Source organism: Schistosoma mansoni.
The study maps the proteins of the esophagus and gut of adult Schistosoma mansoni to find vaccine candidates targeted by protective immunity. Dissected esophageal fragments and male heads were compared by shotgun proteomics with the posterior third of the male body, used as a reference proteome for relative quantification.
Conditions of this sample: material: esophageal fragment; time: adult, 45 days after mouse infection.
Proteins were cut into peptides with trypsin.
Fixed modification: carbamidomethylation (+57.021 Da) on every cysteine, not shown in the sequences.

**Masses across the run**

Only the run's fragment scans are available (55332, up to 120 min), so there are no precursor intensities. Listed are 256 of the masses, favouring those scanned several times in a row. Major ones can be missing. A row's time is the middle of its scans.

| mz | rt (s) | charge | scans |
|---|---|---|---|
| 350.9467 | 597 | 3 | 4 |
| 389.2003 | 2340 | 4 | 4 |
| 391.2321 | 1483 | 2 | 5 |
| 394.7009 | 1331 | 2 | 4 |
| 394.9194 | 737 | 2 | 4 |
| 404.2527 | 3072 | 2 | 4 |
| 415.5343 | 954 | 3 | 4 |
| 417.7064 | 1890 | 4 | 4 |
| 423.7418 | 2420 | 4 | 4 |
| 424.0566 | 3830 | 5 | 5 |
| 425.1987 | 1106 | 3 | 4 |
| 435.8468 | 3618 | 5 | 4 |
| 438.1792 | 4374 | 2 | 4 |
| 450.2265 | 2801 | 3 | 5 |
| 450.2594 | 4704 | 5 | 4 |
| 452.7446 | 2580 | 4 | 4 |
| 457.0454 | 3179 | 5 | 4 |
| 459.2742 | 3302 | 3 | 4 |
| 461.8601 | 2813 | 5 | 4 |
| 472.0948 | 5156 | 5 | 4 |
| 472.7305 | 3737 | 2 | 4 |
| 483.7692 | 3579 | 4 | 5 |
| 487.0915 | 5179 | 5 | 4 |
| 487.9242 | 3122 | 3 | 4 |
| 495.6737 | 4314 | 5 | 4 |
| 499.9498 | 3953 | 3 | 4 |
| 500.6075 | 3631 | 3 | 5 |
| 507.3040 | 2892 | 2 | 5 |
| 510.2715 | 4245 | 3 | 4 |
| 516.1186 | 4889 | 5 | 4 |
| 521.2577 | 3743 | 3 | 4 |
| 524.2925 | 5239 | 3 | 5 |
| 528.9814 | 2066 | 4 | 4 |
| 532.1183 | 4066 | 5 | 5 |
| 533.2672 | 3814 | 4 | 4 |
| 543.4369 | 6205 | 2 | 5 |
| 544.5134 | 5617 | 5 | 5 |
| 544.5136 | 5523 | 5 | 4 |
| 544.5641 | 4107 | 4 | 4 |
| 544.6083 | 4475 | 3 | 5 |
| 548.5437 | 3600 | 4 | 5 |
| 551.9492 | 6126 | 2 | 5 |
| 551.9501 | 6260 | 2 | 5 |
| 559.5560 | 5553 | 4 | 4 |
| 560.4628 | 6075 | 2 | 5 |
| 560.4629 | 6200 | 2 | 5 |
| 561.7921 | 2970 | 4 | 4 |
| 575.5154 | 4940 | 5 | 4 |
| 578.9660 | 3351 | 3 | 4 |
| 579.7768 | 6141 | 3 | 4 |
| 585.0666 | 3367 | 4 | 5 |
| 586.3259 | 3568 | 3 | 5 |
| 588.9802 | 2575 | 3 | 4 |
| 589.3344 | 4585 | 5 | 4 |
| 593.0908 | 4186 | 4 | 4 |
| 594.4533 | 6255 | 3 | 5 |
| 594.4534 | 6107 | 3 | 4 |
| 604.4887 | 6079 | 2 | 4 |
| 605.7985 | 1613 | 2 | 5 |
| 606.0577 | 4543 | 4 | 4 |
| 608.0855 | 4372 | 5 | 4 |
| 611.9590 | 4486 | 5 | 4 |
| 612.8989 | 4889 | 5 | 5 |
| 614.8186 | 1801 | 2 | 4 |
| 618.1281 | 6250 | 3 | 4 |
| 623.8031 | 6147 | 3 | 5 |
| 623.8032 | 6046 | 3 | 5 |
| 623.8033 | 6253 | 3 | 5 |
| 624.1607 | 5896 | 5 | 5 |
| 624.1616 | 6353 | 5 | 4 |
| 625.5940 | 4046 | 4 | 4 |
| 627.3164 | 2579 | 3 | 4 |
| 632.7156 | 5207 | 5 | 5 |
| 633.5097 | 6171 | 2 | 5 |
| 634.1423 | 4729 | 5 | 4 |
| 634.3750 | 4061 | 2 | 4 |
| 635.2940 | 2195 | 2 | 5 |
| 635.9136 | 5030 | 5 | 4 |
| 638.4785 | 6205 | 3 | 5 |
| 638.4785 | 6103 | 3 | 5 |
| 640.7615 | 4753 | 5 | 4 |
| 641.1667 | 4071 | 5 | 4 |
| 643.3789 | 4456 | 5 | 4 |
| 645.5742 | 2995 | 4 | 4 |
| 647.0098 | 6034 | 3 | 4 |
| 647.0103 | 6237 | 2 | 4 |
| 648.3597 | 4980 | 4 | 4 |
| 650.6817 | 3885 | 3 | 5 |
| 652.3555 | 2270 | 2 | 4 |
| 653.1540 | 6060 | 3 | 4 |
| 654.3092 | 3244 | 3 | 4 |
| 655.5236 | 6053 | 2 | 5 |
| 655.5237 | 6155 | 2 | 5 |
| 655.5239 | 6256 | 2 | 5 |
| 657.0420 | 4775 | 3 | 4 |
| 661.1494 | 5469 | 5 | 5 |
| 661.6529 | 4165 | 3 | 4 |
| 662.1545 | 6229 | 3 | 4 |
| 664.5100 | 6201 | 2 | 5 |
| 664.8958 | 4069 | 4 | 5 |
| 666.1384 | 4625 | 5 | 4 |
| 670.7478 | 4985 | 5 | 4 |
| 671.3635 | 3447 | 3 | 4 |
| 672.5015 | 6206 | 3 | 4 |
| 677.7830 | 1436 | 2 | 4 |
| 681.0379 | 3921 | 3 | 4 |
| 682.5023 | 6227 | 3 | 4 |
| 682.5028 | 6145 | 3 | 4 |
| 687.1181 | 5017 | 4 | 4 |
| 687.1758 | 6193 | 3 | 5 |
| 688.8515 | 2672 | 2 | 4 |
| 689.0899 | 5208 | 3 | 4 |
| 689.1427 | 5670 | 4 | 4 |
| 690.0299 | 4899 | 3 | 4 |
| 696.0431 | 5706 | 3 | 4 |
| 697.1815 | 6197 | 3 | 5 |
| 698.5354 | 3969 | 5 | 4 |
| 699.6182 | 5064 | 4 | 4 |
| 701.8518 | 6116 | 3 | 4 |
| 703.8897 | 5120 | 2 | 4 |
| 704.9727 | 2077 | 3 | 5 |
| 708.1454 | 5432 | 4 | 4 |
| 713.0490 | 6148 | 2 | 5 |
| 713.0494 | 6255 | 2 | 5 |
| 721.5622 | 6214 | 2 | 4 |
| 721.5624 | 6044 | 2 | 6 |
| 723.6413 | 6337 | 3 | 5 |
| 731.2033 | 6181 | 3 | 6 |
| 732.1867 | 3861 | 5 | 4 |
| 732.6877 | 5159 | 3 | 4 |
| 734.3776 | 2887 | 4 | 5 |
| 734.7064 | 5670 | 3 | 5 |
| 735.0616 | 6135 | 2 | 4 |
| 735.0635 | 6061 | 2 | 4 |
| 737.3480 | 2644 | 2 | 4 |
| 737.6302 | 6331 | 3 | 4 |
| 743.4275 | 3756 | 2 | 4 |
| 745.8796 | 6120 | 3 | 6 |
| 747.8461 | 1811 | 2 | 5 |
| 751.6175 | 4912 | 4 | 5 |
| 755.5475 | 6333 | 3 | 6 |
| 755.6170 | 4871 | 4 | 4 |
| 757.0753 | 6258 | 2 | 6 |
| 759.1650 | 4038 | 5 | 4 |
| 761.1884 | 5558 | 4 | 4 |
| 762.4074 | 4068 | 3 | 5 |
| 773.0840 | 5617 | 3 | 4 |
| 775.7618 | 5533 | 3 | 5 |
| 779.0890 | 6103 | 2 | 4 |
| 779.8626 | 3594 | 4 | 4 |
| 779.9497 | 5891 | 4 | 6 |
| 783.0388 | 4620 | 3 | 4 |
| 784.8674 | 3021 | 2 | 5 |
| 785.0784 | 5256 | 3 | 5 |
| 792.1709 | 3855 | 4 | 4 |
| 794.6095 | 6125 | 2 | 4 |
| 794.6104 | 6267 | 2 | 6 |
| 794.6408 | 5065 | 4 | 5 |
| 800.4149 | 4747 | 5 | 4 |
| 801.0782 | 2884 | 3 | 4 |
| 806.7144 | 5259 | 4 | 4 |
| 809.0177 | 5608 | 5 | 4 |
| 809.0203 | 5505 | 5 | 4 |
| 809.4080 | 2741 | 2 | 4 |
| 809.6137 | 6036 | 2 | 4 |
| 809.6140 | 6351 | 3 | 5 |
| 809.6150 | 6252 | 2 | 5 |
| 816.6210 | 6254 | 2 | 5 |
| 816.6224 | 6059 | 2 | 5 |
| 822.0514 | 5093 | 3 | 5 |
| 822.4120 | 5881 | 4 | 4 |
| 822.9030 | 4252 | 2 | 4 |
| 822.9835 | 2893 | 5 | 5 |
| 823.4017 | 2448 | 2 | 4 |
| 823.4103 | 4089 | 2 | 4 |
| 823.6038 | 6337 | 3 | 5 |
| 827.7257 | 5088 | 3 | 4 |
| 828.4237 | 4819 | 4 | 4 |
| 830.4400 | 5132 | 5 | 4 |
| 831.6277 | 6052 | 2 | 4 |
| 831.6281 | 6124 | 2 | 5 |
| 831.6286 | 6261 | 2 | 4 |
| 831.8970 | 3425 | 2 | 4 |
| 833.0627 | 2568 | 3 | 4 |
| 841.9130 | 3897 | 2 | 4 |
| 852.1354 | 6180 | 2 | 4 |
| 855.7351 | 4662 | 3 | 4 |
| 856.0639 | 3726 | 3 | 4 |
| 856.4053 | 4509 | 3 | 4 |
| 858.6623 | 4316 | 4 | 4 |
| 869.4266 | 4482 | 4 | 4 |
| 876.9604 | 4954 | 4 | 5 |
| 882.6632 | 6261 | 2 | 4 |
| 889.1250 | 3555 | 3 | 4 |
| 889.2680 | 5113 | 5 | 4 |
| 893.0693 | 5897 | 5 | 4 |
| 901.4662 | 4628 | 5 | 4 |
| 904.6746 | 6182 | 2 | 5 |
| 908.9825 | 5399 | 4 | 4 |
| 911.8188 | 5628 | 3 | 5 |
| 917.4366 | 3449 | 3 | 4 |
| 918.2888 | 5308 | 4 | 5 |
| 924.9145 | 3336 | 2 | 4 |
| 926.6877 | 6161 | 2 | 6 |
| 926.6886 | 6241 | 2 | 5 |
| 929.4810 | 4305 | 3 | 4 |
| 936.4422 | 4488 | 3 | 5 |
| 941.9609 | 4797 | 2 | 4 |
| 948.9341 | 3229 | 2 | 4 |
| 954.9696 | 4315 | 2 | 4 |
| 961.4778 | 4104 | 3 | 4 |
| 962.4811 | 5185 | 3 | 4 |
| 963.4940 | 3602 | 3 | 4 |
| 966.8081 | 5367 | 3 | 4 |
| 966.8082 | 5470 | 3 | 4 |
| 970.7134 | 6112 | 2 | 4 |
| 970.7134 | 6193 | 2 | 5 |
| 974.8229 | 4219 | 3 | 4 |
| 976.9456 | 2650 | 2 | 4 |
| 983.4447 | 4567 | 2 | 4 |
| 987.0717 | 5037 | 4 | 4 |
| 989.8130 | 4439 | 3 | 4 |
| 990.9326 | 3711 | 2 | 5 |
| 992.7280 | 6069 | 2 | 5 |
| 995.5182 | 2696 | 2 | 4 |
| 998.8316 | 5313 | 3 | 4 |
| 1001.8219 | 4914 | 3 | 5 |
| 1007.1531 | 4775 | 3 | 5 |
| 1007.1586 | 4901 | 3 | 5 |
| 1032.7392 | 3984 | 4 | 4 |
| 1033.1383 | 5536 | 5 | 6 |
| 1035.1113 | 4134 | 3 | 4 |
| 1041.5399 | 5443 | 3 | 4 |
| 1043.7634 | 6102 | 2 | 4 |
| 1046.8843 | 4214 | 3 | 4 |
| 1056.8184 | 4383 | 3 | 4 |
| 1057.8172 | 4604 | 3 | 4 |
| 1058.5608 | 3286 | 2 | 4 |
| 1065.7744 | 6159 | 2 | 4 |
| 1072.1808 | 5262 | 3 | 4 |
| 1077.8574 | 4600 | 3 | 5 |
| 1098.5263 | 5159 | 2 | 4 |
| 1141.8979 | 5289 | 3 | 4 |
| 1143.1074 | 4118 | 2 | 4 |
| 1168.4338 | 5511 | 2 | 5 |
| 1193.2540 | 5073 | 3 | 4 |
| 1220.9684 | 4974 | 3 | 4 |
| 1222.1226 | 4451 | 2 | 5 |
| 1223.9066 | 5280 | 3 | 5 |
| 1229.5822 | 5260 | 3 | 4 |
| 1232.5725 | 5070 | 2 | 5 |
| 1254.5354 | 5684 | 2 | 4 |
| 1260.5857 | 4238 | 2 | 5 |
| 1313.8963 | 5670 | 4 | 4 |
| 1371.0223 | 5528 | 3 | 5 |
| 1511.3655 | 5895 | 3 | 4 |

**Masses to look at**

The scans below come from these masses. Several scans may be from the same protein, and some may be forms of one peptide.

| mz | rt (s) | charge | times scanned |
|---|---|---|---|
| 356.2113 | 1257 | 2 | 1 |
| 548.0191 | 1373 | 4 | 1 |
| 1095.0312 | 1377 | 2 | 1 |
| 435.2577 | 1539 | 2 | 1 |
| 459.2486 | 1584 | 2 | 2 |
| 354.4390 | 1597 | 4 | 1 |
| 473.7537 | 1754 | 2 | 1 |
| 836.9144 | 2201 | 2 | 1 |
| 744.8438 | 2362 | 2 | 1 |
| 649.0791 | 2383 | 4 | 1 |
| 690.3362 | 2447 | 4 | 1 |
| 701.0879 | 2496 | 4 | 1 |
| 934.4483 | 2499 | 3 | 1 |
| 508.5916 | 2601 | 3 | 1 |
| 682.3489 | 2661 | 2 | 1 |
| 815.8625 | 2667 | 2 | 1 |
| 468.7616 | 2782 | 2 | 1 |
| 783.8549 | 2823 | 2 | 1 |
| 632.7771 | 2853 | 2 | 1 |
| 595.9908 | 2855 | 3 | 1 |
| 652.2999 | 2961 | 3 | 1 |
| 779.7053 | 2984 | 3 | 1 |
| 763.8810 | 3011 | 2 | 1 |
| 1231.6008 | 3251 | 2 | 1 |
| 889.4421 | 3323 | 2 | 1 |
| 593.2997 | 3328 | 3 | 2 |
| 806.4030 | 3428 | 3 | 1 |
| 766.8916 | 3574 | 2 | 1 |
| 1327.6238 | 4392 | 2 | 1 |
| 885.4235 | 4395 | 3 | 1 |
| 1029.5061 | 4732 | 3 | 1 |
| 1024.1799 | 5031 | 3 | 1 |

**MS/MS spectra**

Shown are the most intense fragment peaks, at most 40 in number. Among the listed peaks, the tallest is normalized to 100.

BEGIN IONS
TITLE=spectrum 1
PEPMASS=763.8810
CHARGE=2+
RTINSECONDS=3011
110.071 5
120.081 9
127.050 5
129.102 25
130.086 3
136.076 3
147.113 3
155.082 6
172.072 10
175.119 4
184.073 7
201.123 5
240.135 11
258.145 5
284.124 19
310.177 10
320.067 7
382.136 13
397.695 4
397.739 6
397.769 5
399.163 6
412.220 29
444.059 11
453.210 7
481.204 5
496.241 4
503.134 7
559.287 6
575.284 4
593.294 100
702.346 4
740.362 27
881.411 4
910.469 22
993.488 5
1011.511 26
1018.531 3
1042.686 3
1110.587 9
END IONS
Candidate: GNSGTVTGLFPGEKY
Confidence: high, 99%
Also possible: -
Protein: non-specific serine/threonine protein kinase (A0A5K4ELN3)
Labelled peaks:
120.081	imm(F)
136.076	imm(Y)
155.082	int. PG
172.072	b2
201.123	int. TV
240.135	int. EK-H2O
258.145	int. EK
284.124	int. PGE
310.177	y2
399.163	b5-H2O
412.220	int. PGEK
496.241	y4
575.284	y5-H2O
593.294	y5
740.362	y6
910.469	y8
1011.511	y9
1110.587	y10

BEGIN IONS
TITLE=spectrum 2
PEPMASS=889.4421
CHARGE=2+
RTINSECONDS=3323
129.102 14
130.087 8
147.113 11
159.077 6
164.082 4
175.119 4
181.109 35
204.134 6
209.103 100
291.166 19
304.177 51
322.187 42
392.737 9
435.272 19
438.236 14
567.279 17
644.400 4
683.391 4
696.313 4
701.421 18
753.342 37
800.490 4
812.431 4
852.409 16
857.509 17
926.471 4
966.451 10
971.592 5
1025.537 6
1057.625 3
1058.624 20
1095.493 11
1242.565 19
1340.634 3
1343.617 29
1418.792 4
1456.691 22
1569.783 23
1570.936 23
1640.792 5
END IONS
Candidate: HAIITFENVGEEFSGK
Confidence: high, 99%
Also possible: -
Protein: non-specific serine/threonine protein kinase (A0A5K4ELN3)
Labelled peaks:
129.102	y1-H2O
130.087	y1-NH3
147.113	y1
181.109	a2
204.134	y2
209.103	b2
291.166	y3
304.177	b3-H2O
322.187	b3
435.272	b4
438.236	y4
567.279	y5
683.391	b6
696.313	y6
753.342	y7
812.431	b7
852.409	y8
926.471	b8
966.451	y9
1025.537	b9
1095.493	y10
1242.565	y11
1340.634	b12
1343.617	y12
1456.691	y13
1569.783	y14
Another precursor seems to contribute: SALSSSSVSLGVGPTSVLK/2 at m/z 888.49, with b2 159.077, y6 644.400, y7 701.421, y8 800.490, y9 857.509, y11 1057.625

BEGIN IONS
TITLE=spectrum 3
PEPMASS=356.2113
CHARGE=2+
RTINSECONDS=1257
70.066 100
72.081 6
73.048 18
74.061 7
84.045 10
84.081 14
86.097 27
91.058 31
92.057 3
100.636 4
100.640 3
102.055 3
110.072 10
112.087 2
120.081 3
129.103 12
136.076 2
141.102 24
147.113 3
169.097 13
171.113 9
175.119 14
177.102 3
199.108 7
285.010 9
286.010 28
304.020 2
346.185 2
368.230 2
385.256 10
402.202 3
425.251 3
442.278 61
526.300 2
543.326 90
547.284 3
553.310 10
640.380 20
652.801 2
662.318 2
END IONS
Candidate: APTGPIR
Confidence: high, 99%
Also possible: -
Protein: non-specific serine/threonine protein kinase (A0A5K4ELN3)
Labelled peaks:
70.066	imm(P)
74.061	imm(T)
86.097	imm(L/I)
112.087	imm(R-NH3)
141.102	a2
169.097	b2
171.113	int. PT-CO
175.119	y1
199.108	int. PT
368.230	y3-NH3
385.256	y3
425.251	y4-NH3
442.278	y4
526.300	y5-NH3
543.326	y5
640.380	y6

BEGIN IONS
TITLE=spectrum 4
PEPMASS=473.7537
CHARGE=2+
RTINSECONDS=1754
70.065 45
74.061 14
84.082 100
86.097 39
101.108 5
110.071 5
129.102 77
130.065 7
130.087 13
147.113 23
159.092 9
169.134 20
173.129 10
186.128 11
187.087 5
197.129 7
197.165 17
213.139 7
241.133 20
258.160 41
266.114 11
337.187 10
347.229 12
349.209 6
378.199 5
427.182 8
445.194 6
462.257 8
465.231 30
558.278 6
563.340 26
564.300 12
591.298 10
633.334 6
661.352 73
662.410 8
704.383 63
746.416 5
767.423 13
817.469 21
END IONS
Candidate: WVPVSSGSK
Confidence: high, 99%
Also possible: -
Protein: non-specific serine/threonine protein kinase (A0A5K4ELN3)
Labelled peaks:
70.065	imm(P)
84.082	imm(K-NH3)
101.108	imm(K)
129.102	y1-H2O
130.087	y1-NH3
147.113	y1
159.092	imm(W)
258.160	a2
378.199	y4
465.231	y5
564.300	y6
661.352	y7
Another precursor seems to contribute: KILEDSLK/2 at m/z 473.28, with y3 347.229, y4 462.257, y5 591.298, y6 704.383, y7 817.469

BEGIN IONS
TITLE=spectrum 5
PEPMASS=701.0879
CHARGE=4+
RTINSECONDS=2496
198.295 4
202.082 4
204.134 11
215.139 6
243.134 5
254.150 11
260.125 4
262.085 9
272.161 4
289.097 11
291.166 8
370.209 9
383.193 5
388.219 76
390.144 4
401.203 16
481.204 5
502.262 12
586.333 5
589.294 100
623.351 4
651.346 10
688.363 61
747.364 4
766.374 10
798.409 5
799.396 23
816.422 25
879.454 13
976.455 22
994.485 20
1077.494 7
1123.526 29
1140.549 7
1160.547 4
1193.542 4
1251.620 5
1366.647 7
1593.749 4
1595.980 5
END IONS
Candidate: ASIEIHDLDEKDSGTITCQVSNPSGK
Confidence: high, 99%
Also possible: -
Protein: non-specific serine/threonine protein kinase (A0A5K4ELN3)
Labelled peaks:
202.082	int. SN
204.134	y2
215.139	int. TI
243.134	int. IE
254.150	b3-H2O
262.085	int. TC
272.161	b3
289.097	int. CQ
291.166	y3
370.209	y4-H2O
383.193	b4-H2O
388.219	y4
390.144	int. TCQ
401.203	b4
481.204	int. HDLD
502.262	y5
589.294	y6
623.351	a6
651.346	b6
688.363	y7
766.374	b7
798.409	y8-H2O
799.396	y8-NH3
816.422	y8
879.454	b8
976.455	y9
994.485	b9
1077.494	y10
1123.526	b10
1251.620	b11
1366.647	b12
1593.749	b15-H2O

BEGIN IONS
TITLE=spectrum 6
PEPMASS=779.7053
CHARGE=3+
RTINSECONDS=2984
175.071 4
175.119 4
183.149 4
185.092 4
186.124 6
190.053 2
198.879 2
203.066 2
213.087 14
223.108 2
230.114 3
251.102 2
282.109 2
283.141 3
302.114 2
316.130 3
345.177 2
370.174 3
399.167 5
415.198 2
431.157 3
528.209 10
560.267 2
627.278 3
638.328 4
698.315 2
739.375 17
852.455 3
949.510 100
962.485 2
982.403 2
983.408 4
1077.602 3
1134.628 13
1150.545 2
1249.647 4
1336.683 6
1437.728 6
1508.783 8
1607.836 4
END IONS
Candidate: DSPDWEVATSDGKPITSNYVR
Confidence: high, 99%
Also possible: -
Protein: non-specific serine/threonine protein kinase (A0A5K4ELN3)
Labelled peaks:
175.071	a2
175.119	y1
185.092	int. SP
186.124	int. GK
203.066	b2
213.087	int. PD
282.109	b3-H2O
302.114	int. DW
316.130	int. WE
399.167	int. PDW
415.198	int. WEV
431.157	int. DWE
528.209	int. PDWE
627.278	int. PDWEV
638.328	y5
698.315	int. PDWEVA
739.375	y6
852.455	y7
949.510	y8
983.408	b9-H2O
1077.602	y9
1134.628	y10
1249.647	y11
1336.683	y12
1437.728	y13
1508.783	y14
1607.836	y15

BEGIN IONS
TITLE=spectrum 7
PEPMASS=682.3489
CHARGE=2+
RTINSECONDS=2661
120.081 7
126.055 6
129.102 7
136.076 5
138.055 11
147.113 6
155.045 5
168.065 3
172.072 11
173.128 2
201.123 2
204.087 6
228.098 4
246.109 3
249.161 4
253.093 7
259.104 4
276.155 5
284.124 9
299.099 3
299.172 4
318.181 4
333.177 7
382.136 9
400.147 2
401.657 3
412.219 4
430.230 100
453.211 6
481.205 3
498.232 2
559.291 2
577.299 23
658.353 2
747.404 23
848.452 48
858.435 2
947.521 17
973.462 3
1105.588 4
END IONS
Compared with scan 1, this peptide measures about 163.06 Da lighter. The peaks in common include scan 1's b2. Shifted by that mass: that scan's y2 to 147.113 (y1 here), y4 to 333.177 (y3 here), y5 to 430.230 (y4 here), y6 to 577.299 (y5 here), y8 to 747.404 (y7 here).
Candidate: GNSGTVTGLFPGEK
Confidence: high, 99%
Also possible: -
Protein: non-specific serine/threonine protein kinase (A0A5K4ELN3)
Labelled peaks:
120.081	imm(F)
129.102	y1-H2O
147.113	y1
155.045	b2-NH3
172.072	b2
173.128	int. TV-CO
201.123	int. TV
228.098	int. SGT-H2O
246.109	int. SGT
259.104	b3
276.155	y2
284.124	int. PGE
299.099	b4-NH3
318.181	int. GLF
333.177	y3
400.147	b5-NH3
412.219	y4-H2O
430.230	y4
498.232	b6-H2O
559.291	y5-H2O
577.299	y5
747.404	y7
848.452	y8
947.521	y9
1105.588	y11

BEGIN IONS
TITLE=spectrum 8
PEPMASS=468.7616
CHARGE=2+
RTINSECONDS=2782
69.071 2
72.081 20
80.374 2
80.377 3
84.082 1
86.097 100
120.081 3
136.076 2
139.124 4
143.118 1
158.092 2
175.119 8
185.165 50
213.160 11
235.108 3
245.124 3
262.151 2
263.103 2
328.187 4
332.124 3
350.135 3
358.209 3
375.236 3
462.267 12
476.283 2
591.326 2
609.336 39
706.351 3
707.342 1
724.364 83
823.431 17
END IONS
Candidate: IVDFSLSR
Confidence: high, 99%
Also possible: -
Protein: non-specific serine/threonine protein kinase (A0A5K4ELN3)
Labelled peaks:
72.081	imm(V)
86.097	imm(L/I)
120.081	imm(F)
158.092	y1-NH3
175.119	y1
185.165	a2
213.160	b2
235.108	int. FS
245.124	y2-NH3
262.151	y2
263.103	int. DF
328.187	b3
332.124	int. DFS-H2O
350.135	int. DFS
358.209	y3-NH3
375.236	y3
462.267	y4
591.326	y5-H2O
609.336	y5
706.351	y6-H2O
707.342	y6-NH3
724.364	y6
823.431	y7

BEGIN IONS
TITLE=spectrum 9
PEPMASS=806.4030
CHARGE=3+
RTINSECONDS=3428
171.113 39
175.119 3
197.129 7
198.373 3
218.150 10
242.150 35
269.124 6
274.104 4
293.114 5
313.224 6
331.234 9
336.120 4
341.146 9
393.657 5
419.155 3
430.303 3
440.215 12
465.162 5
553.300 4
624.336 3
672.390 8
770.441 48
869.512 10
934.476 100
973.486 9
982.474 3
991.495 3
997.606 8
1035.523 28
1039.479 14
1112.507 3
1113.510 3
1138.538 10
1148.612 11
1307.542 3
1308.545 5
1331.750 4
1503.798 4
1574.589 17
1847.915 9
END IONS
Candidate: VAAVNDCGQGDWFKVPNEVIAK
Confidence: fairly high, 90%
Also possible: -
Protein: non-specific serine/threonine protein kinase (A0A5K4ELN3)
Labelled peaks:
171.113	b2
218.150	y2
242.150	b3
313.224	y3-H2O
331.234	y3
341.146	int. PNE
430.303	y4
440.215	int. VPNE
553.300	int. PNEVI
624.336	int. PNEVIA
770.441	y7
869.512	y8
997.606	y9
1847.915	y16

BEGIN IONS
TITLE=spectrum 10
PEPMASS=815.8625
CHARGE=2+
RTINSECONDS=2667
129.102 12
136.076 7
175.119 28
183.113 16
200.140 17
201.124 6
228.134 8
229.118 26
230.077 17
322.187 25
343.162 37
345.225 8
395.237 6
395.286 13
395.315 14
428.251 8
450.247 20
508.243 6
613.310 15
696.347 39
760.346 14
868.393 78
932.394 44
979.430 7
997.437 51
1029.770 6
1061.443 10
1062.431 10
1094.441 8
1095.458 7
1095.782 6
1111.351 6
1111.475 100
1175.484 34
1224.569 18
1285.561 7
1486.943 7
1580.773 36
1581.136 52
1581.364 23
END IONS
Candidate: LDNLNEGDM[Oxidation]YQFR
Confidence: high, 99%
Also possible: -
Protein: non-specific serine/threonine protein kinase (A0A5K4ELN3)
Labelled peaks:
136.076	imm(Y)
175.119	y1
201.124	a2
229.118	b2
322.187	y2
343.162	b3
450.247	y3
613.310	y4
696.347	y5-CH4SO
760.346	y5
868.393	y7-CH4SO
932.394	y7
997.437	y8-CH4SO
1061.443	y8
1175.484	y9
1224.569	y10-CH4SO

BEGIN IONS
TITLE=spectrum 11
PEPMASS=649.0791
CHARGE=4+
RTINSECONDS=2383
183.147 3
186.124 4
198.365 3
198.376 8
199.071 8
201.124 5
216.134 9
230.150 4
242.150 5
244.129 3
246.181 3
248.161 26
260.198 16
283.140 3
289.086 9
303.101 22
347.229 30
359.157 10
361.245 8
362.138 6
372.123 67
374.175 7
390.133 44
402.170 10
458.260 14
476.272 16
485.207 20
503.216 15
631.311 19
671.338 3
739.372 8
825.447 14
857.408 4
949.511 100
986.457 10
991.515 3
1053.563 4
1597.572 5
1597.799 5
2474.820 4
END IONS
Candidate: KKDSPDWEVATSDGKPITSNYVR
Confidence: low, 60%
Also possible: -
Protein: non-specific serine/threonine protein kinase (A0A5K4ELN3), if the peptide is right
Labelled peaks:
671.338	b6
739.372	y6
857.408	b7
949.511	y8
986.457	b8

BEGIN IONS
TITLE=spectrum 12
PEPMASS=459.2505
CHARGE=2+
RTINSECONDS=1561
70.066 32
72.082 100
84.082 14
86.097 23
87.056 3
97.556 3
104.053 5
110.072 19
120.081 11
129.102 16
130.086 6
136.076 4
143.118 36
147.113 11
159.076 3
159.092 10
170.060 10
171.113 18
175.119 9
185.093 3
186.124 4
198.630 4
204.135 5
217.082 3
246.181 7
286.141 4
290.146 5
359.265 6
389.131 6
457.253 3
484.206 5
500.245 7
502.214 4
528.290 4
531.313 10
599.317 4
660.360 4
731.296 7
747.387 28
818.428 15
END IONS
Candidate: VASEGDLVK
Confidence: high, 99%
Also possible: -
Protein: non-specific serine/threonine protein kinase (A0A5K4ELN3)
Labelled peaks:
72.082	imm(V)
84.082	imm(K-NH3)
86.097	imm(L/I)
129.102	y1-H2O
130.086	y1-NH3
143.118	a2
147.113	y1
159.076	int. AS
171.113	b2
217.082	int. SE
246.181	y2
286.141	int. GDL
359.265	y3
389.131	int. SEGD
531.313	y5
660.360	y6
747.387	y7
818.428	y8

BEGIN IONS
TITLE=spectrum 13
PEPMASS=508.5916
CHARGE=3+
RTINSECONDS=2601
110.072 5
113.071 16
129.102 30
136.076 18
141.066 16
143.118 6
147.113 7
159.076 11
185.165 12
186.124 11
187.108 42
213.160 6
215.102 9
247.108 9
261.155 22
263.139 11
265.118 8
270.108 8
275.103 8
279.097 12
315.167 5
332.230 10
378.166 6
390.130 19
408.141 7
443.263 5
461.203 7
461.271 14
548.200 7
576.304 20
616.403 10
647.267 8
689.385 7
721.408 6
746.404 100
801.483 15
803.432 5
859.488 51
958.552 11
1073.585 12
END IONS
Candidate: GTEYDVLGLDEGKK
Confidence: high, 99%
Also possible: -
Protein: non-specific serine/threonine protein kinase (A0A5K4ELN3)
Labelled peaks:
129.102	y1-H2O
136.076	imm(Y)
141.066	b2-H2O
147.113	y1
159.076	b2
185.165	int. VL-CO
186.124	int. GK
187.108	int. DV-CO
213.160	int. VL
215.102	int. DV
270.108	b3-H2O
279.097	int. YD
315.167	int. EGK
332.230	y3
378.166	int. YDV
390.130	int. EYD-H2O
408.141	int. EYD
443.263	y4-H2O
461.271	y4
548.200	b5-H2O
576.304	y5
647.267	b6-H2O
689.385	y6
746.404	y7
859.488	y8
958.552	y9
1073.585	y10

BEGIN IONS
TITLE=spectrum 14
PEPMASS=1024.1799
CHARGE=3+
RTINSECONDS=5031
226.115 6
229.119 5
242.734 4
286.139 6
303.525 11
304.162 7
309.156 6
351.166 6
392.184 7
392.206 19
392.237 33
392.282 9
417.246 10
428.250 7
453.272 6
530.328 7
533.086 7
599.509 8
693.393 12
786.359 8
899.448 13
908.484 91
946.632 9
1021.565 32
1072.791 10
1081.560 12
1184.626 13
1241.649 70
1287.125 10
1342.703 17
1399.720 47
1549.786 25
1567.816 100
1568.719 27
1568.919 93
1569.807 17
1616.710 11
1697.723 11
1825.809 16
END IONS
Candidate: VEGVADGSALLSWSMPAGTGYISQYIIER
Confidence: high, 99%
Also possible: -
Protein: non-specific serine/threonine protein kinase (A0A5K4ELN3)
Labelled peaks:
229.119	b2
286.139	b3
304.162	y2
417.246	y3
530.328	y4
693.393	y5
786.359	b9
899.448	b10
908.484	y7
1021.565	y8
1081.560	b12-H2O
1184.626	y9
1241.649	y10
1342.703	y11
1399.720	y12
1549.786	y14-H2O
1567.816	y14

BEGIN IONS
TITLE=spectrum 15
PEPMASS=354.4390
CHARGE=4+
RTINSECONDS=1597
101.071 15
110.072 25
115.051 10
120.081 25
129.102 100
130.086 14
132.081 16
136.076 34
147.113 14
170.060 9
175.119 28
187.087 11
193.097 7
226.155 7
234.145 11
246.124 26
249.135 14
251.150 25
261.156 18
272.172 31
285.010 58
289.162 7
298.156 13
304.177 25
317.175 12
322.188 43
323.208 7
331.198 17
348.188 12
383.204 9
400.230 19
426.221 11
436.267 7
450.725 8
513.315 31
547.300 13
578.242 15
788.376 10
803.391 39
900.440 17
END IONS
Candidate: LSWKPPKDDGGSK
Confidence: high, 99%
Also possible: -
Protein: non-specific serine/threonine protein kinase (A0A5K4ELN3)
Labelled peaks:
129.102	y1-H2O
130.086	y1-NH3
147.113	y1
234.145	y2
348.188	y4
450.725	y9++
578.242	y6
803.391	y8
900.440	y9

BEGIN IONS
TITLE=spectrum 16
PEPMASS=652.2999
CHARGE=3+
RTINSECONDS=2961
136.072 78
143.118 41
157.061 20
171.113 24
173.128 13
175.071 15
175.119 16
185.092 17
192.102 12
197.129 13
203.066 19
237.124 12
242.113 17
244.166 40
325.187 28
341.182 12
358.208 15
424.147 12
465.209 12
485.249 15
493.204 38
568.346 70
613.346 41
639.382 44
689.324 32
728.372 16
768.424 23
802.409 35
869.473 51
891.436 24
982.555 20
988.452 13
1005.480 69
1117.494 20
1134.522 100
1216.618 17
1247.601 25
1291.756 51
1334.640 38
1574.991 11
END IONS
Candidate: SDYTGPSIENYDKFYR
Confidence: high, 99%
Also possible: -
Protein: non-specific serine/threonine protein kinase (A0A5K4ELN3)
Labelled peaks:
175.071	a2
175.119	y1
203.066	b2
242.113	int. GPS
485.249	y3
613.346	y4
728.372	y5
891.436	y6
988.452	y7-NH3
1005.480	y7
1117.494	y8-NH3
1134.522	y8
1247.601	y9
1334.640	y10
Another precursor seems to contribute: VAPEEHPVLLTEAPLNPK/3 at m/z 652.03, with b2 171.113, y2 244.166, y3 358.208, y5 568.346, y6 639.382, y7 768.424, y8 869.473, y9 982.555, y12 1291.756

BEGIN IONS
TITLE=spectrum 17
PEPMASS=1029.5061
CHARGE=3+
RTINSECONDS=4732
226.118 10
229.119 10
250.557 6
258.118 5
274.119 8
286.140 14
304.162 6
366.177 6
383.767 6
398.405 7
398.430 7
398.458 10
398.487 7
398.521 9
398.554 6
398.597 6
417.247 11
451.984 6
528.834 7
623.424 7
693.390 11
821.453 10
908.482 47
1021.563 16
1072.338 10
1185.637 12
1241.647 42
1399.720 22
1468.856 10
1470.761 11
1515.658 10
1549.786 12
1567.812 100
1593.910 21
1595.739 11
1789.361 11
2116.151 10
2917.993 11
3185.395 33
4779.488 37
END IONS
Against scan 14, the neutral mass is about 15.98 Da heavier. Recurring here: that scan's y2, y3, y5, y7, y8, y10, y12 and y14.
Candidate: VEGVADGSALLSWSM[Oxidation]PAGTGYISQYIIER
Confidence: fairly high, 90%
Also possible: -
Protein: non-specific serine/threonine protein kinase (A0A5K4ELN3)
Labelled peaks:
226.118	int. PAG
229.119	b2
274.119	int. SW
286.140	b3
304.162	y2
417.247	y3
693.390	y5
821.453	y6
908.482	y7
1021.563	y8
1241.647	y10
1399.720	y12
1470.761	y13
1549.786	y14-H2O
1567.812	y14

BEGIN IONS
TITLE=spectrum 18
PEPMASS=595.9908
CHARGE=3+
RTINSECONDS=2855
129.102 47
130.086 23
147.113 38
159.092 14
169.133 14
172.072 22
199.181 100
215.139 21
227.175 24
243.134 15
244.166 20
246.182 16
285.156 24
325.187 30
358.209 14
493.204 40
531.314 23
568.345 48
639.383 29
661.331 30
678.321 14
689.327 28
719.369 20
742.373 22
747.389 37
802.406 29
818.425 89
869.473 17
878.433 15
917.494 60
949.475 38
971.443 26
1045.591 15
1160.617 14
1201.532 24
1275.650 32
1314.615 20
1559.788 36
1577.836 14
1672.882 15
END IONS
Compared with scan 12, this peptide measures about 868.46 Da heavier. Shared peaks include scan 12's y1, y2, y5, y7 and y8.
Candidate: ILGNIDDKVASEGDLVK
Confidence: high, 99%
Also possible: -
Protein: non-specific serine/threonine protein kinase (A0A5K4ELN3)
Labelled peaks:
129.102	y1-H2O
130.086	y1-NH3
147.113	y1
172.072	int. GN
199.181	a2
227.175	b2
246.182	y2
285.156	int. LGN
531.314	y5
747.389	y7
818.425	y8
869.473	b8
917.494	y9
1045.591	y10
1160.617	y11
1275.650	y12
1559.788	y15
1672.882	y16

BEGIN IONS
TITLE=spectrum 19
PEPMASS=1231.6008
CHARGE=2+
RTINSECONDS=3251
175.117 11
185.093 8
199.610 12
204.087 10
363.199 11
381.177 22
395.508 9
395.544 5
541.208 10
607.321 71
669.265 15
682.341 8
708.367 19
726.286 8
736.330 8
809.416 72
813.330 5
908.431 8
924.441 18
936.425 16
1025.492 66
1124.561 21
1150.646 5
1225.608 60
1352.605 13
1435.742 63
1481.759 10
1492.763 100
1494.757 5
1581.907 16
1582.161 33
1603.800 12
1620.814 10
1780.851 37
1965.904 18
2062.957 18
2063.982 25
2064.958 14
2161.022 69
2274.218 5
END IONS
Candidate: ITSPPGECQGPITVTDTTPFSTR
Confidence: high, 99%
Also possible: -
Protein: non-specific serine/threonine protein kinase (A0A5K4ELN3)
Labelled peaks:
175.117	y1
185.093	int. SP
363.199	y3
381.177	int. PPGE
541.208	int. PPGEC
607.321	y5
669.265	int. PPGECQ
682.341	b7
708.367	y6
809.416	y7
924.441	y8
1025.492	y9
1124.561	y10
1225.608	y11
1435.742	y13
1492.763	y14
1603.800	y15-NH3
1620.814	y15
1780.851	y16
2063.982	y19
2161.022	y20

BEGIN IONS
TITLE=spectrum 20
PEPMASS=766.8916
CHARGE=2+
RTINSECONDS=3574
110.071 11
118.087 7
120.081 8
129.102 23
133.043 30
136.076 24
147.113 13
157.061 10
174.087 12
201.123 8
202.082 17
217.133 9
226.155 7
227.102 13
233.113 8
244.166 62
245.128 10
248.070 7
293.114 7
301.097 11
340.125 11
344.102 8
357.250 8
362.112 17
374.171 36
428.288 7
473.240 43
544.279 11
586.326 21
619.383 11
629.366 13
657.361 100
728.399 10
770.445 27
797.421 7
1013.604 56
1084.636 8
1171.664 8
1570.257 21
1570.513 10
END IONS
Candidate: NSCSAPFEVLAIPK
Confidence: high, 99%
Also possible: -
Protein: non-specific serine/threonine protein kinase (A0A5K4ELN3)
Labelled peaks:
120.081	imm(F)
129.102	y1-H2O
133.043	imm(C(cam))
147.113	y1
174.087	a2
202.082	b2
217.133	int. PF-CO
226.155	y2-H2O
244.166	y2
245.128	int. PF
248.070	int. SC
344.102	b3-H2O
357.250	y3
362.112	b3
374.171	int. PFE
428.288	y4
473.240	int. PFEV
586.326	int. PFEVL
657.361	int. PFEVLA
1013.604	y9
1084.636	y10
1171.664	y11

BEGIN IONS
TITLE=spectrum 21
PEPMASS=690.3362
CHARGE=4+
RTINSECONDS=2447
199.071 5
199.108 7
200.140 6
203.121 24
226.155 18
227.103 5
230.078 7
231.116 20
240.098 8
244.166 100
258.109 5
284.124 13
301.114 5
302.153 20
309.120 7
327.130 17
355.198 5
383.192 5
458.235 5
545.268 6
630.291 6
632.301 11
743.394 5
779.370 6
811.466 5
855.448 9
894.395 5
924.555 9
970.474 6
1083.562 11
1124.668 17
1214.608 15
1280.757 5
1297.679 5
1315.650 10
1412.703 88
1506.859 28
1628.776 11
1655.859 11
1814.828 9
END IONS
Candidate: VMAVNDAGESEPTMIDRPVCVKDPK
Confidence: low, 60%
Also possible: -
Protein: non-specific serine/threonine protein kinase (A0A5K4ELN3), if the peptide is right
Labelled peaks:
203.121	a2
226.155	y2-H2O
231.116	b2
240.098	int. AGE-H2O
244.166	y2
258.109	int. AGE
301.114	int. NDA
302.153	b3
630.291	b6
1655.859	y14

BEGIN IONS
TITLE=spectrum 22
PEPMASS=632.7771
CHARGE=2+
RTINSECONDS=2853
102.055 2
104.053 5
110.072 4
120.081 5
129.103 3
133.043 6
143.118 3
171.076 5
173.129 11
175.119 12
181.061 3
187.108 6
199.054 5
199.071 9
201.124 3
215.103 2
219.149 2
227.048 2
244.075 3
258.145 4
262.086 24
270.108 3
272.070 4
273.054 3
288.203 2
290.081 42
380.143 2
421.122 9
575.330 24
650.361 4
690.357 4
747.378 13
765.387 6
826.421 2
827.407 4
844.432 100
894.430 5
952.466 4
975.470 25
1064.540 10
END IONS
Candidate: CEMPGDTWIR
Confidence: high, 99%
Also possible: -
Protein: non-specific serine/threonine protein kinase (A0A5K4ELN3)
Labelled peaks:
102.055	imm(E)
104.053	imm(M)
133.043	a1
175.119	y1
262.086	a2
270.108	int. PGD
272.070	b2-H2O
288.203	y2
290.081	b2
421.122	b3
575.330	y4
690.357	y5
747.378	y6
826.421	y7-H2O
827.407	y7-NH3
844.432	y7
975.470	y8

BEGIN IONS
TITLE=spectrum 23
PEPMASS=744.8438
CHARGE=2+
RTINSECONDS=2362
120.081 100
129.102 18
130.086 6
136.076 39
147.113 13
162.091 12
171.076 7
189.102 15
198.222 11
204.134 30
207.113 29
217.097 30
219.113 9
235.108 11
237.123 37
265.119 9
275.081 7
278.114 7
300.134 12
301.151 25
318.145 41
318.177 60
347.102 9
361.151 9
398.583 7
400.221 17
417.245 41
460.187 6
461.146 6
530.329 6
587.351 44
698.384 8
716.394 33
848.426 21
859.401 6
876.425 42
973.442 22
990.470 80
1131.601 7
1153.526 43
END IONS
Candidate: FSTYNCEGLVNGK
Confidence: high, 99%
Also possible: -
Protein: non-specific serine/threonine protein kinase (A0A5K4ELN3)
Labelled peaks:
120.081	imm(F)
129.102	y1-H2O
130.086	y1-NH3
136.076	imm(Y)
147.113	y1
204.134	y2
207.113	a2
217.097	b2-H2O
235.108	b2
237.123	int. TY-CO
265.119	int. TY
275.081	int. NC
278.114	int. YN
301.151	y3-NH3
318.145	b3-H2O
318.177	y3
347.102	int. CEG
400.221	y4-NH3
417.245	y4
460.187	int. CEGL
461.146	int. NCEG
530.329	y5
587.351	y6
698.384	y7-H2O
716.394	y7
859.401	y8-NH3
876.425	y8
973.442	y9-NH3
990.470	y9
1153.526	y10

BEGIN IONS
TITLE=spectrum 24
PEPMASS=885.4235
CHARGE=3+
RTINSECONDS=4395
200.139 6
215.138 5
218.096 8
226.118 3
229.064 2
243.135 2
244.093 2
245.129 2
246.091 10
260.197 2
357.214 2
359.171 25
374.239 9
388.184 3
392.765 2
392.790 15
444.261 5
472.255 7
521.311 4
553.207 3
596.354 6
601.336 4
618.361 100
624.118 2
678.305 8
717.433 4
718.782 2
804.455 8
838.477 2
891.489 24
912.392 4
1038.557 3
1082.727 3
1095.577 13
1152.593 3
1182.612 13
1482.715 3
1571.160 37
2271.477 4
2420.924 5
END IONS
Candidate: NMSGYYTLEIGNESGFSSVPFNLK
Confidence: high, 99%
Also possible: -
Protein: non-specific serine/threonine protein kinase (A0A5K4ELN3)
Labelled peaks:
215.138	int. TL
218.096	a2
229.064	b2-NH3
243.135	int. LE
244.093	int. NE
245.129	int. PF
246.091	b2
260.197	y2
357.214	y3-NH3
359.171	int. PFN
374.239	y3
472.255	int. PFNL
521.311	y4
553.207	b5
601.336	y5-NH3
618.361	y5
717.433	y6
804.455	y7
891.489	y8
912.392	b8-H2O
1038.557	y9
1095.577	y10
1182.612	y11
1482.715	y14

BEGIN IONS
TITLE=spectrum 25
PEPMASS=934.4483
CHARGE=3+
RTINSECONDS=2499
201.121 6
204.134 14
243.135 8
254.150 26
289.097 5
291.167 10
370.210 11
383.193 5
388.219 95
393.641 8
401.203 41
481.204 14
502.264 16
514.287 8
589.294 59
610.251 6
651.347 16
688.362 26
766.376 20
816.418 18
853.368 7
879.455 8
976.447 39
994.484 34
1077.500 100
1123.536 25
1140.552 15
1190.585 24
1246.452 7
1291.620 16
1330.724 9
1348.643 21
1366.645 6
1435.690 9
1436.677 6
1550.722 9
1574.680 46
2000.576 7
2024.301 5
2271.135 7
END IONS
The same neutral mass as scan 5, at another charge and at about the same time. Recurring here: scan 5's y3, y4, y5, y6, y7, y8, y9 and y10.
Candidate: ASIEIHDLDEKDSGTITCQVSNPSGK
Confidence: high, 99%
Also possible: -
Protein: non-specific serine/threonine protein kinase (A0A5K4ELN3)
Labelled peaks:
204.134	y2
243.135	int. IE
254.150	b3-H2O
289.097	int. CQ
291.167	y3
370.210	y4-H2O
383.193	b4-H2O
388.219	y4
401.203	b4
481.204	int. HDLD
502.264	y5
514.287	b5
589.294	y6
651.347	b6
688.362	y7
766.376	b7
816.418	y8
879.455	b8
976.447	y9
994.484	b9
1077.500	y10
1123.536	b10
1190.585	y11
1291.620	y12
1348.643	y13
1366.645	b12
1435.690	y14
1550.722	y15

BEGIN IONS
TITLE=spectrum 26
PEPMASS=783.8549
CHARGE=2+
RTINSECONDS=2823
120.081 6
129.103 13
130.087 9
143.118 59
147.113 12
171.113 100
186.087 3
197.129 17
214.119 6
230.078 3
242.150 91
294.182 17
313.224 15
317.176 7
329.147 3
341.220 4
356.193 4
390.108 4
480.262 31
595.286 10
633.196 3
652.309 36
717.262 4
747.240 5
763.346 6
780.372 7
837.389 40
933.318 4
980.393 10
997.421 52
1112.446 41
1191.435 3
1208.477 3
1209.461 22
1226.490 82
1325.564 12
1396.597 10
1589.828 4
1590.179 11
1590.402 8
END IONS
Relative to scan 9, this peptide measures about 850.49 Da lighter. Shared peaks include scan 9's b2 and b3. Moved by the same mass: that scan's y9 to 147.113 (y1 here), y16 to 997.421 (y8 here).
Candidate: VAAVNDCGQGDWFK
Confidence: high, 99%
Also possible: -
Protein: non-specific serine/threonine protein kinase (A0A5K4ELN3)
Labelled peaks:
120.081	imm(F)
129.103	y1-H2O
130.087	y1-NH3
143.118	a2
147.113	y1
171.113	b2
186.087	int. GQ
214.119	int. VN
230.078	int. ND
242.150	b3
294.182	y2
313.224	a4
329.147	int. VND
341.220	b4
356.193	int. AAVN
390.108	int. NDC
480.262	y3
595.286	y4
652.309	y5
763.346	y6-NH3
780.372	y6
837.389	y7
980.393	y8-NH3
997.421	y8
1112.446	y9
1208.477	y10-H2O
1209.461	y10-NH3
1226.490	y10
1325.564	y11
1396.597	y12

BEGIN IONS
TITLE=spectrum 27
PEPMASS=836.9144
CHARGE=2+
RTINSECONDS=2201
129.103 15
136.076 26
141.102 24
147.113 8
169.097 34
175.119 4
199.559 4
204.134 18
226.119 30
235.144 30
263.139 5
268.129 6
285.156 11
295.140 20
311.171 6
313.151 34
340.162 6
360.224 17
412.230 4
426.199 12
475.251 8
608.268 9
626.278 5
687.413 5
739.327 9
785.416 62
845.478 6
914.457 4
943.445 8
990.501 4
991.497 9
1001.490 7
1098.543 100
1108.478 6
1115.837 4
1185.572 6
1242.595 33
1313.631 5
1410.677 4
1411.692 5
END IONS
Candidate: YVPAGSPSEPNVDGVGK
Confidence: high, 99%
Also possible: -
Protein: non-specific serine/threonine protein kinase (A0A5K4ELN3)
Labelled peaks:
129.103	y1-H2O
136.076	imm(Y)
141.102	int. PA-CO
147.113	y1
169.097	int. PA
204.134	y2
226.119	int. PAG
235.144	a2
263.139	b2
311.171	int. PNV
313.151	int. PAGS
360.224	y4
426.199	int. PNVD
475.251	y5
785.416	y8
914.457	y9
1001.490	y10
1098.543	y11
1185.572	y12
1242.595	y13
1313.631	y14
1410.677	y15
1411.692	y15 13C

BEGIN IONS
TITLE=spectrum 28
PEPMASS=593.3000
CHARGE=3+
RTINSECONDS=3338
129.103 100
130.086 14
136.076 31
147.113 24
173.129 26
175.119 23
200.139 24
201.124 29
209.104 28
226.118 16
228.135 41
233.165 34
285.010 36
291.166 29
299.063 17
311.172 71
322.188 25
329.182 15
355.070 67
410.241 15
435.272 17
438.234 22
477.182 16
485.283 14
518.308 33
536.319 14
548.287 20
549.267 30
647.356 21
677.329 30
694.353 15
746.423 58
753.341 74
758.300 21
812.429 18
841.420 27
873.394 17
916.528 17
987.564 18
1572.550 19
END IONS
The same neutral mass as scan 2, at another charge and at about the same time. The peaks in common include that scan's b2, b3, b4, b7, y1, y3, y4 and y7.
Candidate: HAIITFENVGEEFSGK
Confidence: high, 99%
Also possible: -
Protein: non-specific serine/threonine protein kinase (A0A5K4ELN3)
Labelled peaks:
129.103	y1-H2O
130.086	y1-NH3
147.113	y1
209.104	b2
291.166	y3
322.188	b3
435.272	b4
438.234	y4
518.308	b5-H2O
536.319	b5
549.267	y5-H2O
753.341	y7
812.429	b7

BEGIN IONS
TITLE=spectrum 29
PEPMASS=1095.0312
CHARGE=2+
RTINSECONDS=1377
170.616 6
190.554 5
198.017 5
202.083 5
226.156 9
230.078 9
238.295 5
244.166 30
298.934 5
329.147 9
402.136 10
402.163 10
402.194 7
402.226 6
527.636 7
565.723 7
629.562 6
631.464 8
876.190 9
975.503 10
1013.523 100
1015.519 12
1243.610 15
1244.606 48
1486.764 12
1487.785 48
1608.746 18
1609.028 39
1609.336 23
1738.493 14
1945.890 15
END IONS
Candidate: NDVGTSEPSSSTRPIECKPK
Confidence: low, 60%
Also possible: -
Protein: non-specific serine/threonine protein kinase (A0A5K4ELN3), if the peptide is right
Labelled peaks:
202.083	a2
226.156	y2-H2O
230.078	b2
244.166	y2
329.147	b3
1486.764	y13
1945.890	b18

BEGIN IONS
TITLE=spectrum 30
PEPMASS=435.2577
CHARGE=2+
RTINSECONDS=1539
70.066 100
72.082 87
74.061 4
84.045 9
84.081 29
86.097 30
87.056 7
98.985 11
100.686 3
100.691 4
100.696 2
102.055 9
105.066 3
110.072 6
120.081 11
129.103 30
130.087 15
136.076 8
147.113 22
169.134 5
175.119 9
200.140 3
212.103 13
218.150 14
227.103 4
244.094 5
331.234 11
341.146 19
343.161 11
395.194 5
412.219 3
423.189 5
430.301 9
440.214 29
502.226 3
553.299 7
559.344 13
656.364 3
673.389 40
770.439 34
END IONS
Compared with scan 9, this peptide measures about 1547.69 Da lighter. The peaks in common include that scan's y2, y3, y4 and y7.
Candidate: VPNEVIAK
Confidence: high, 99%
Also possible: -
Protein: non-specific serine/threonine protein kinase (A0A5K4ELN3)
Labelled peaks:
70.066	imm(P)
72.082	imm(V)
84.045	imm(E-H2O)
84.081	imm(K-NH3)
86.097	imm(L/I)
87.056	imm(N)
102.055	imm(E)
129.103	y1-H2O
130.087	y1-NH3
147.113	y1
169.134	a2
200.140	y2-H2O
212.103	int. PN
218.150	y2
244.094	int. NE
331.234	y3
341.146	int. PNE
343.161	int. NEV
412.219	a4
423.189	b4-NH3
430.301	y4
440.214	b4
553.299	int. PNEVI
559.344	y5
656.364	y6-NH3
673.389	y6
770.439	y7

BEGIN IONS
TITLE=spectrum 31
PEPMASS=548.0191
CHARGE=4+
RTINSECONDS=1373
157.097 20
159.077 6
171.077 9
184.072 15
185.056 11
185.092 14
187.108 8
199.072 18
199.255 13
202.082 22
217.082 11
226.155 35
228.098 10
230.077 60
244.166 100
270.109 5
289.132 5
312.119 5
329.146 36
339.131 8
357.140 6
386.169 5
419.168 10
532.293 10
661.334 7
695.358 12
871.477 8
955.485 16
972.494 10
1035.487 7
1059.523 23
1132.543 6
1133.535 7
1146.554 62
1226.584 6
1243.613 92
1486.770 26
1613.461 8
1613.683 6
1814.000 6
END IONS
Candidate: NDVGTSEPSSSTRPIECKPK
Confidence: fairly high, 90%
Also possible: -
Protein: non-specific serine/threonine protein kinase (A0A5K4ELN3)
Labelled peaks:
202.082	a2
226.155	y2-H2O
230.077	b2
244.166	y2
312.119	b3-NH3
329.146	b3
386.169	b4
532.293	y4
661.334	y5
695.358	y12++
871.477	y7
1486.770	y13

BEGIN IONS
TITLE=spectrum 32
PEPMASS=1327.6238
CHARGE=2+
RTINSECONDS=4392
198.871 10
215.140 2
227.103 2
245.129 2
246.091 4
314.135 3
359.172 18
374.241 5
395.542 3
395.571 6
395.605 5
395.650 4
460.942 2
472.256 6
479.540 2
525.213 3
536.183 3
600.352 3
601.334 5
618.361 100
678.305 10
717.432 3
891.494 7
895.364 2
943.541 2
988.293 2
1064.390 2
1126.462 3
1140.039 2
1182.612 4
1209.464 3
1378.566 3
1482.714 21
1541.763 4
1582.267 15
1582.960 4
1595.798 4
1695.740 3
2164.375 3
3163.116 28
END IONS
Same neutral mass as scan 24, at another charge and at about the same time. Recurring here: that scan's b2, y3, y5, y6, y8, y11 and y14.
Candidate: NMSGYYTLEIGNESGFSSVPFNLK
Confidence: fairly high, 90%
Also possible: -
Protein: non-specific serine/threonine protein kinase (A0A5K4ELN3)
Labelled peaks:
215.140	int. TL
245.129	int. PF
246.091	b2
359.172	int. PFN
374.241	y3
472.256	int. PFNL
536.183	b5-NH3
601.334	y5-NH3
618.361	y5
717.432	y6
891.494	y8
1182.612	y11
1482.714	y14
1595.798	y15

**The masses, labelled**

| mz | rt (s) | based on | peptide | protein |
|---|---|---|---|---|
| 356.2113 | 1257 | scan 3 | APTGPIR | non-specific serine/threonine protein kinase (A0A5K4ELN3) |
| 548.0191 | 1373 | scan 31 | NDVGTSEPSSSTRPIECKPK | non-specific serine/threonine protein kinase (A0A5K4ELN3) |
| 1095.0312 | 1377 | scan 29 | NDVGTSEPSSSTRPIECKPK (uncertain) | non-specific serine/threonine protein kinase (A0A5K4ELN3), if the peptide is right |
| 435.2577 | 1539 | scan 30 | VPNEVIAK | non-specific serine/threonine protein kinase (A0A5K4ELN3) |
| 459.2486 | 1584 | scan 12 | VASEGDLVK | non-specific serine/threonine protein kinase (A0A5K4ELN3) |
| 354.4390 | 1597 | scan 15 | LSWKPPKDDGGSK | non-specific serine/threonine protein kinase (A0A5K4ELN3) |
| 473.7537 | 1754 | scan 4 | WVPVSSGSK | non-specific serine/threonine protein kinase (A0A5K4ELN3) |
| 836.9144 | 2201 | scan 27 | YVPAGSPSEPNVDGVGK | non-specific serine/threonine protein kinase (A0A5K4ELN3) |
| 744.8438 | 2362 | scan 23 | FSTYNCEGLVNGK | non-specific serine/threonine protein kinase (A0A5K4ELN3) |
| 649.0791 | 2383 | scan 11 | KKDSPDWEVATSDGKPITSNYVR (uncertain) | non-specific serine/threonine protein kinase (A0A5K4ELN3), if the peptide is right |
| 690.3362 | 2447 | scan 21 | VMAVNDAGESEPTMIDRPVCVKDPK (uncertain) | non-specific serine/threonine protein kinase (A0A5K4ELN3), if the peptide is right |
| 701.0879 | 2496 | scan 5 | ASIEIHDLDEKDSGTITCQVSNPSGK | non-specific serine/threonine protein kinase (A0A5K4ELN3) |
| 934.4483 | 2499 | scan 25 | ASIEIHDLDEKDSGTITCQVSNPSGK | non-specific serine/threonine protein kinase (A0A5K4ELN3) |
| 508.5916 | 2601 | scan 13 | GTEYDVLGLDEGKK | non-specific serine/threonine protein kinase (A0A5K4ELN3) |
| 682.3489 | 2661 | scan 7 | GNSGTVTGLFPGEK | non-specific serine/threonine protein kinase (A0A5K4ELN3) |
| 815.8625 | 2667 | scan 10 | LDNLNEGDM[Oxidation]YQFR | non-specific serine/threonine protein kinase (A0A5K4ELN3) |
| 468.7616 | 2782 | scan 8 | IVDFSLSR | non-specific serine/threonine protein kinase (A0A5K4ELN3) |
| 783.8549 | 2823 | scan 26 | VAAVNDCGQGDWFK | non-specific serine/threonine protein kinase (A0A5K4ELN3) |
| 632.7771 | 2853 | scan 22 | CEMPGDTWIR | non-specific serine/threonine protein kinase (A0A5K4ELN3) |
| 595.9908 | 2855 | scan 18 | ILGNIDDKVASEGDLVK | non-specific serine/threonine protein kinase (A0A5K4ELN3) |
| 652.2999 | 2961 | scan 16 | SDYTGPSIENYDKFYR | non-specific serine/threonine protein kinase (A0A5K4ELN3) |
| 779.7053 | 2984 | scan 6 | DSPDWEVATSDGKPITSNYVR | non-specific serine/threonine protein kinase (A0A5K4ELN3) |
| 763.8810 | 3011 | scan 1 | GNSGTVTGLFPGEKY | non-specific serine/threonine protein kinase (A0A5K4ELN3) |
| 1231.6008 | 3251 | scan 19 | ITSPPGECQGPITVTDTTPFSTR | non-specific serine/threonine protein kinase (A0A5K4ELN3) |
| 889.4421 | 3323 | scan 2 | HAIITFENVGEEFSGK | non-specific serine/threonine protein kinase (A0A5K4ELN3) |
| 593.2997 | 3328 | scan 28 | HAIITFENVGEEFSGK | non-specific serine/threonine protein kinase (A0A5K4ELN3) |
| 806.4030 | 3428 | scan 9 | VAAVNDCGQGDWFKVPNEVIAK | non-specific serine/threonine protein kinase (A0A5K4ELN3) |
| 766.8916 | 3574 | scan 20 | NSCSAPFEVLAIPK | non-specific serine/threonine protein kinase (A0A5K4ELN3) |
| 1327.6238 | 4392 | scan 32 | NMSGYYTLEIGNESGFSSVPFNLK | non-specific serine/threonine protein kinase (A0A5K4ELN3) |
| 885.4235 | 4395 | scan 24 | NMSGYYTLEIGNESGFSSVPFNLK | non-specific serine/threonine protein kinase (A0A5K4ELN3) |
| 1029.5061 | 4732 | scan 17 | VEGVADGSALLSWSM[Oxidation]PAGTGYISQYIIER | non-specific serine/threonine protein kinase (A0A5K4ELN3) |
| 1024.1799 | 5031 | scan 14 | VEGVADGSALLSWSMPAGTGYISQYIIER | non-specific serine/threonine protein kinase (A0A5K4ELN3) |

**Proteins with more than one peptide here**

- Scans 1, 2, 3, 4, 5, 6, 7, 8, 9, 10, 12, 13, 14, 15, 16, 17, 18, 19, 20, 22, 23, 24, 25, 26, 27, 28, 30, 31 and 32: 25 peptides of non-specific serine/threonine protein kinase (A0A5K4ELN3). These scans cover residues 4446-4459, 4540-4561, 4569-4605, 4634-4667, 4754-4810, 4857-4916, 4932-4940, 4959-4980, 5239-5254, 5286-5324, 5330-5342, 5386-5401 and 5563-5570 of its 6393 residues. Scans 11, 21 and 29 may belong here too.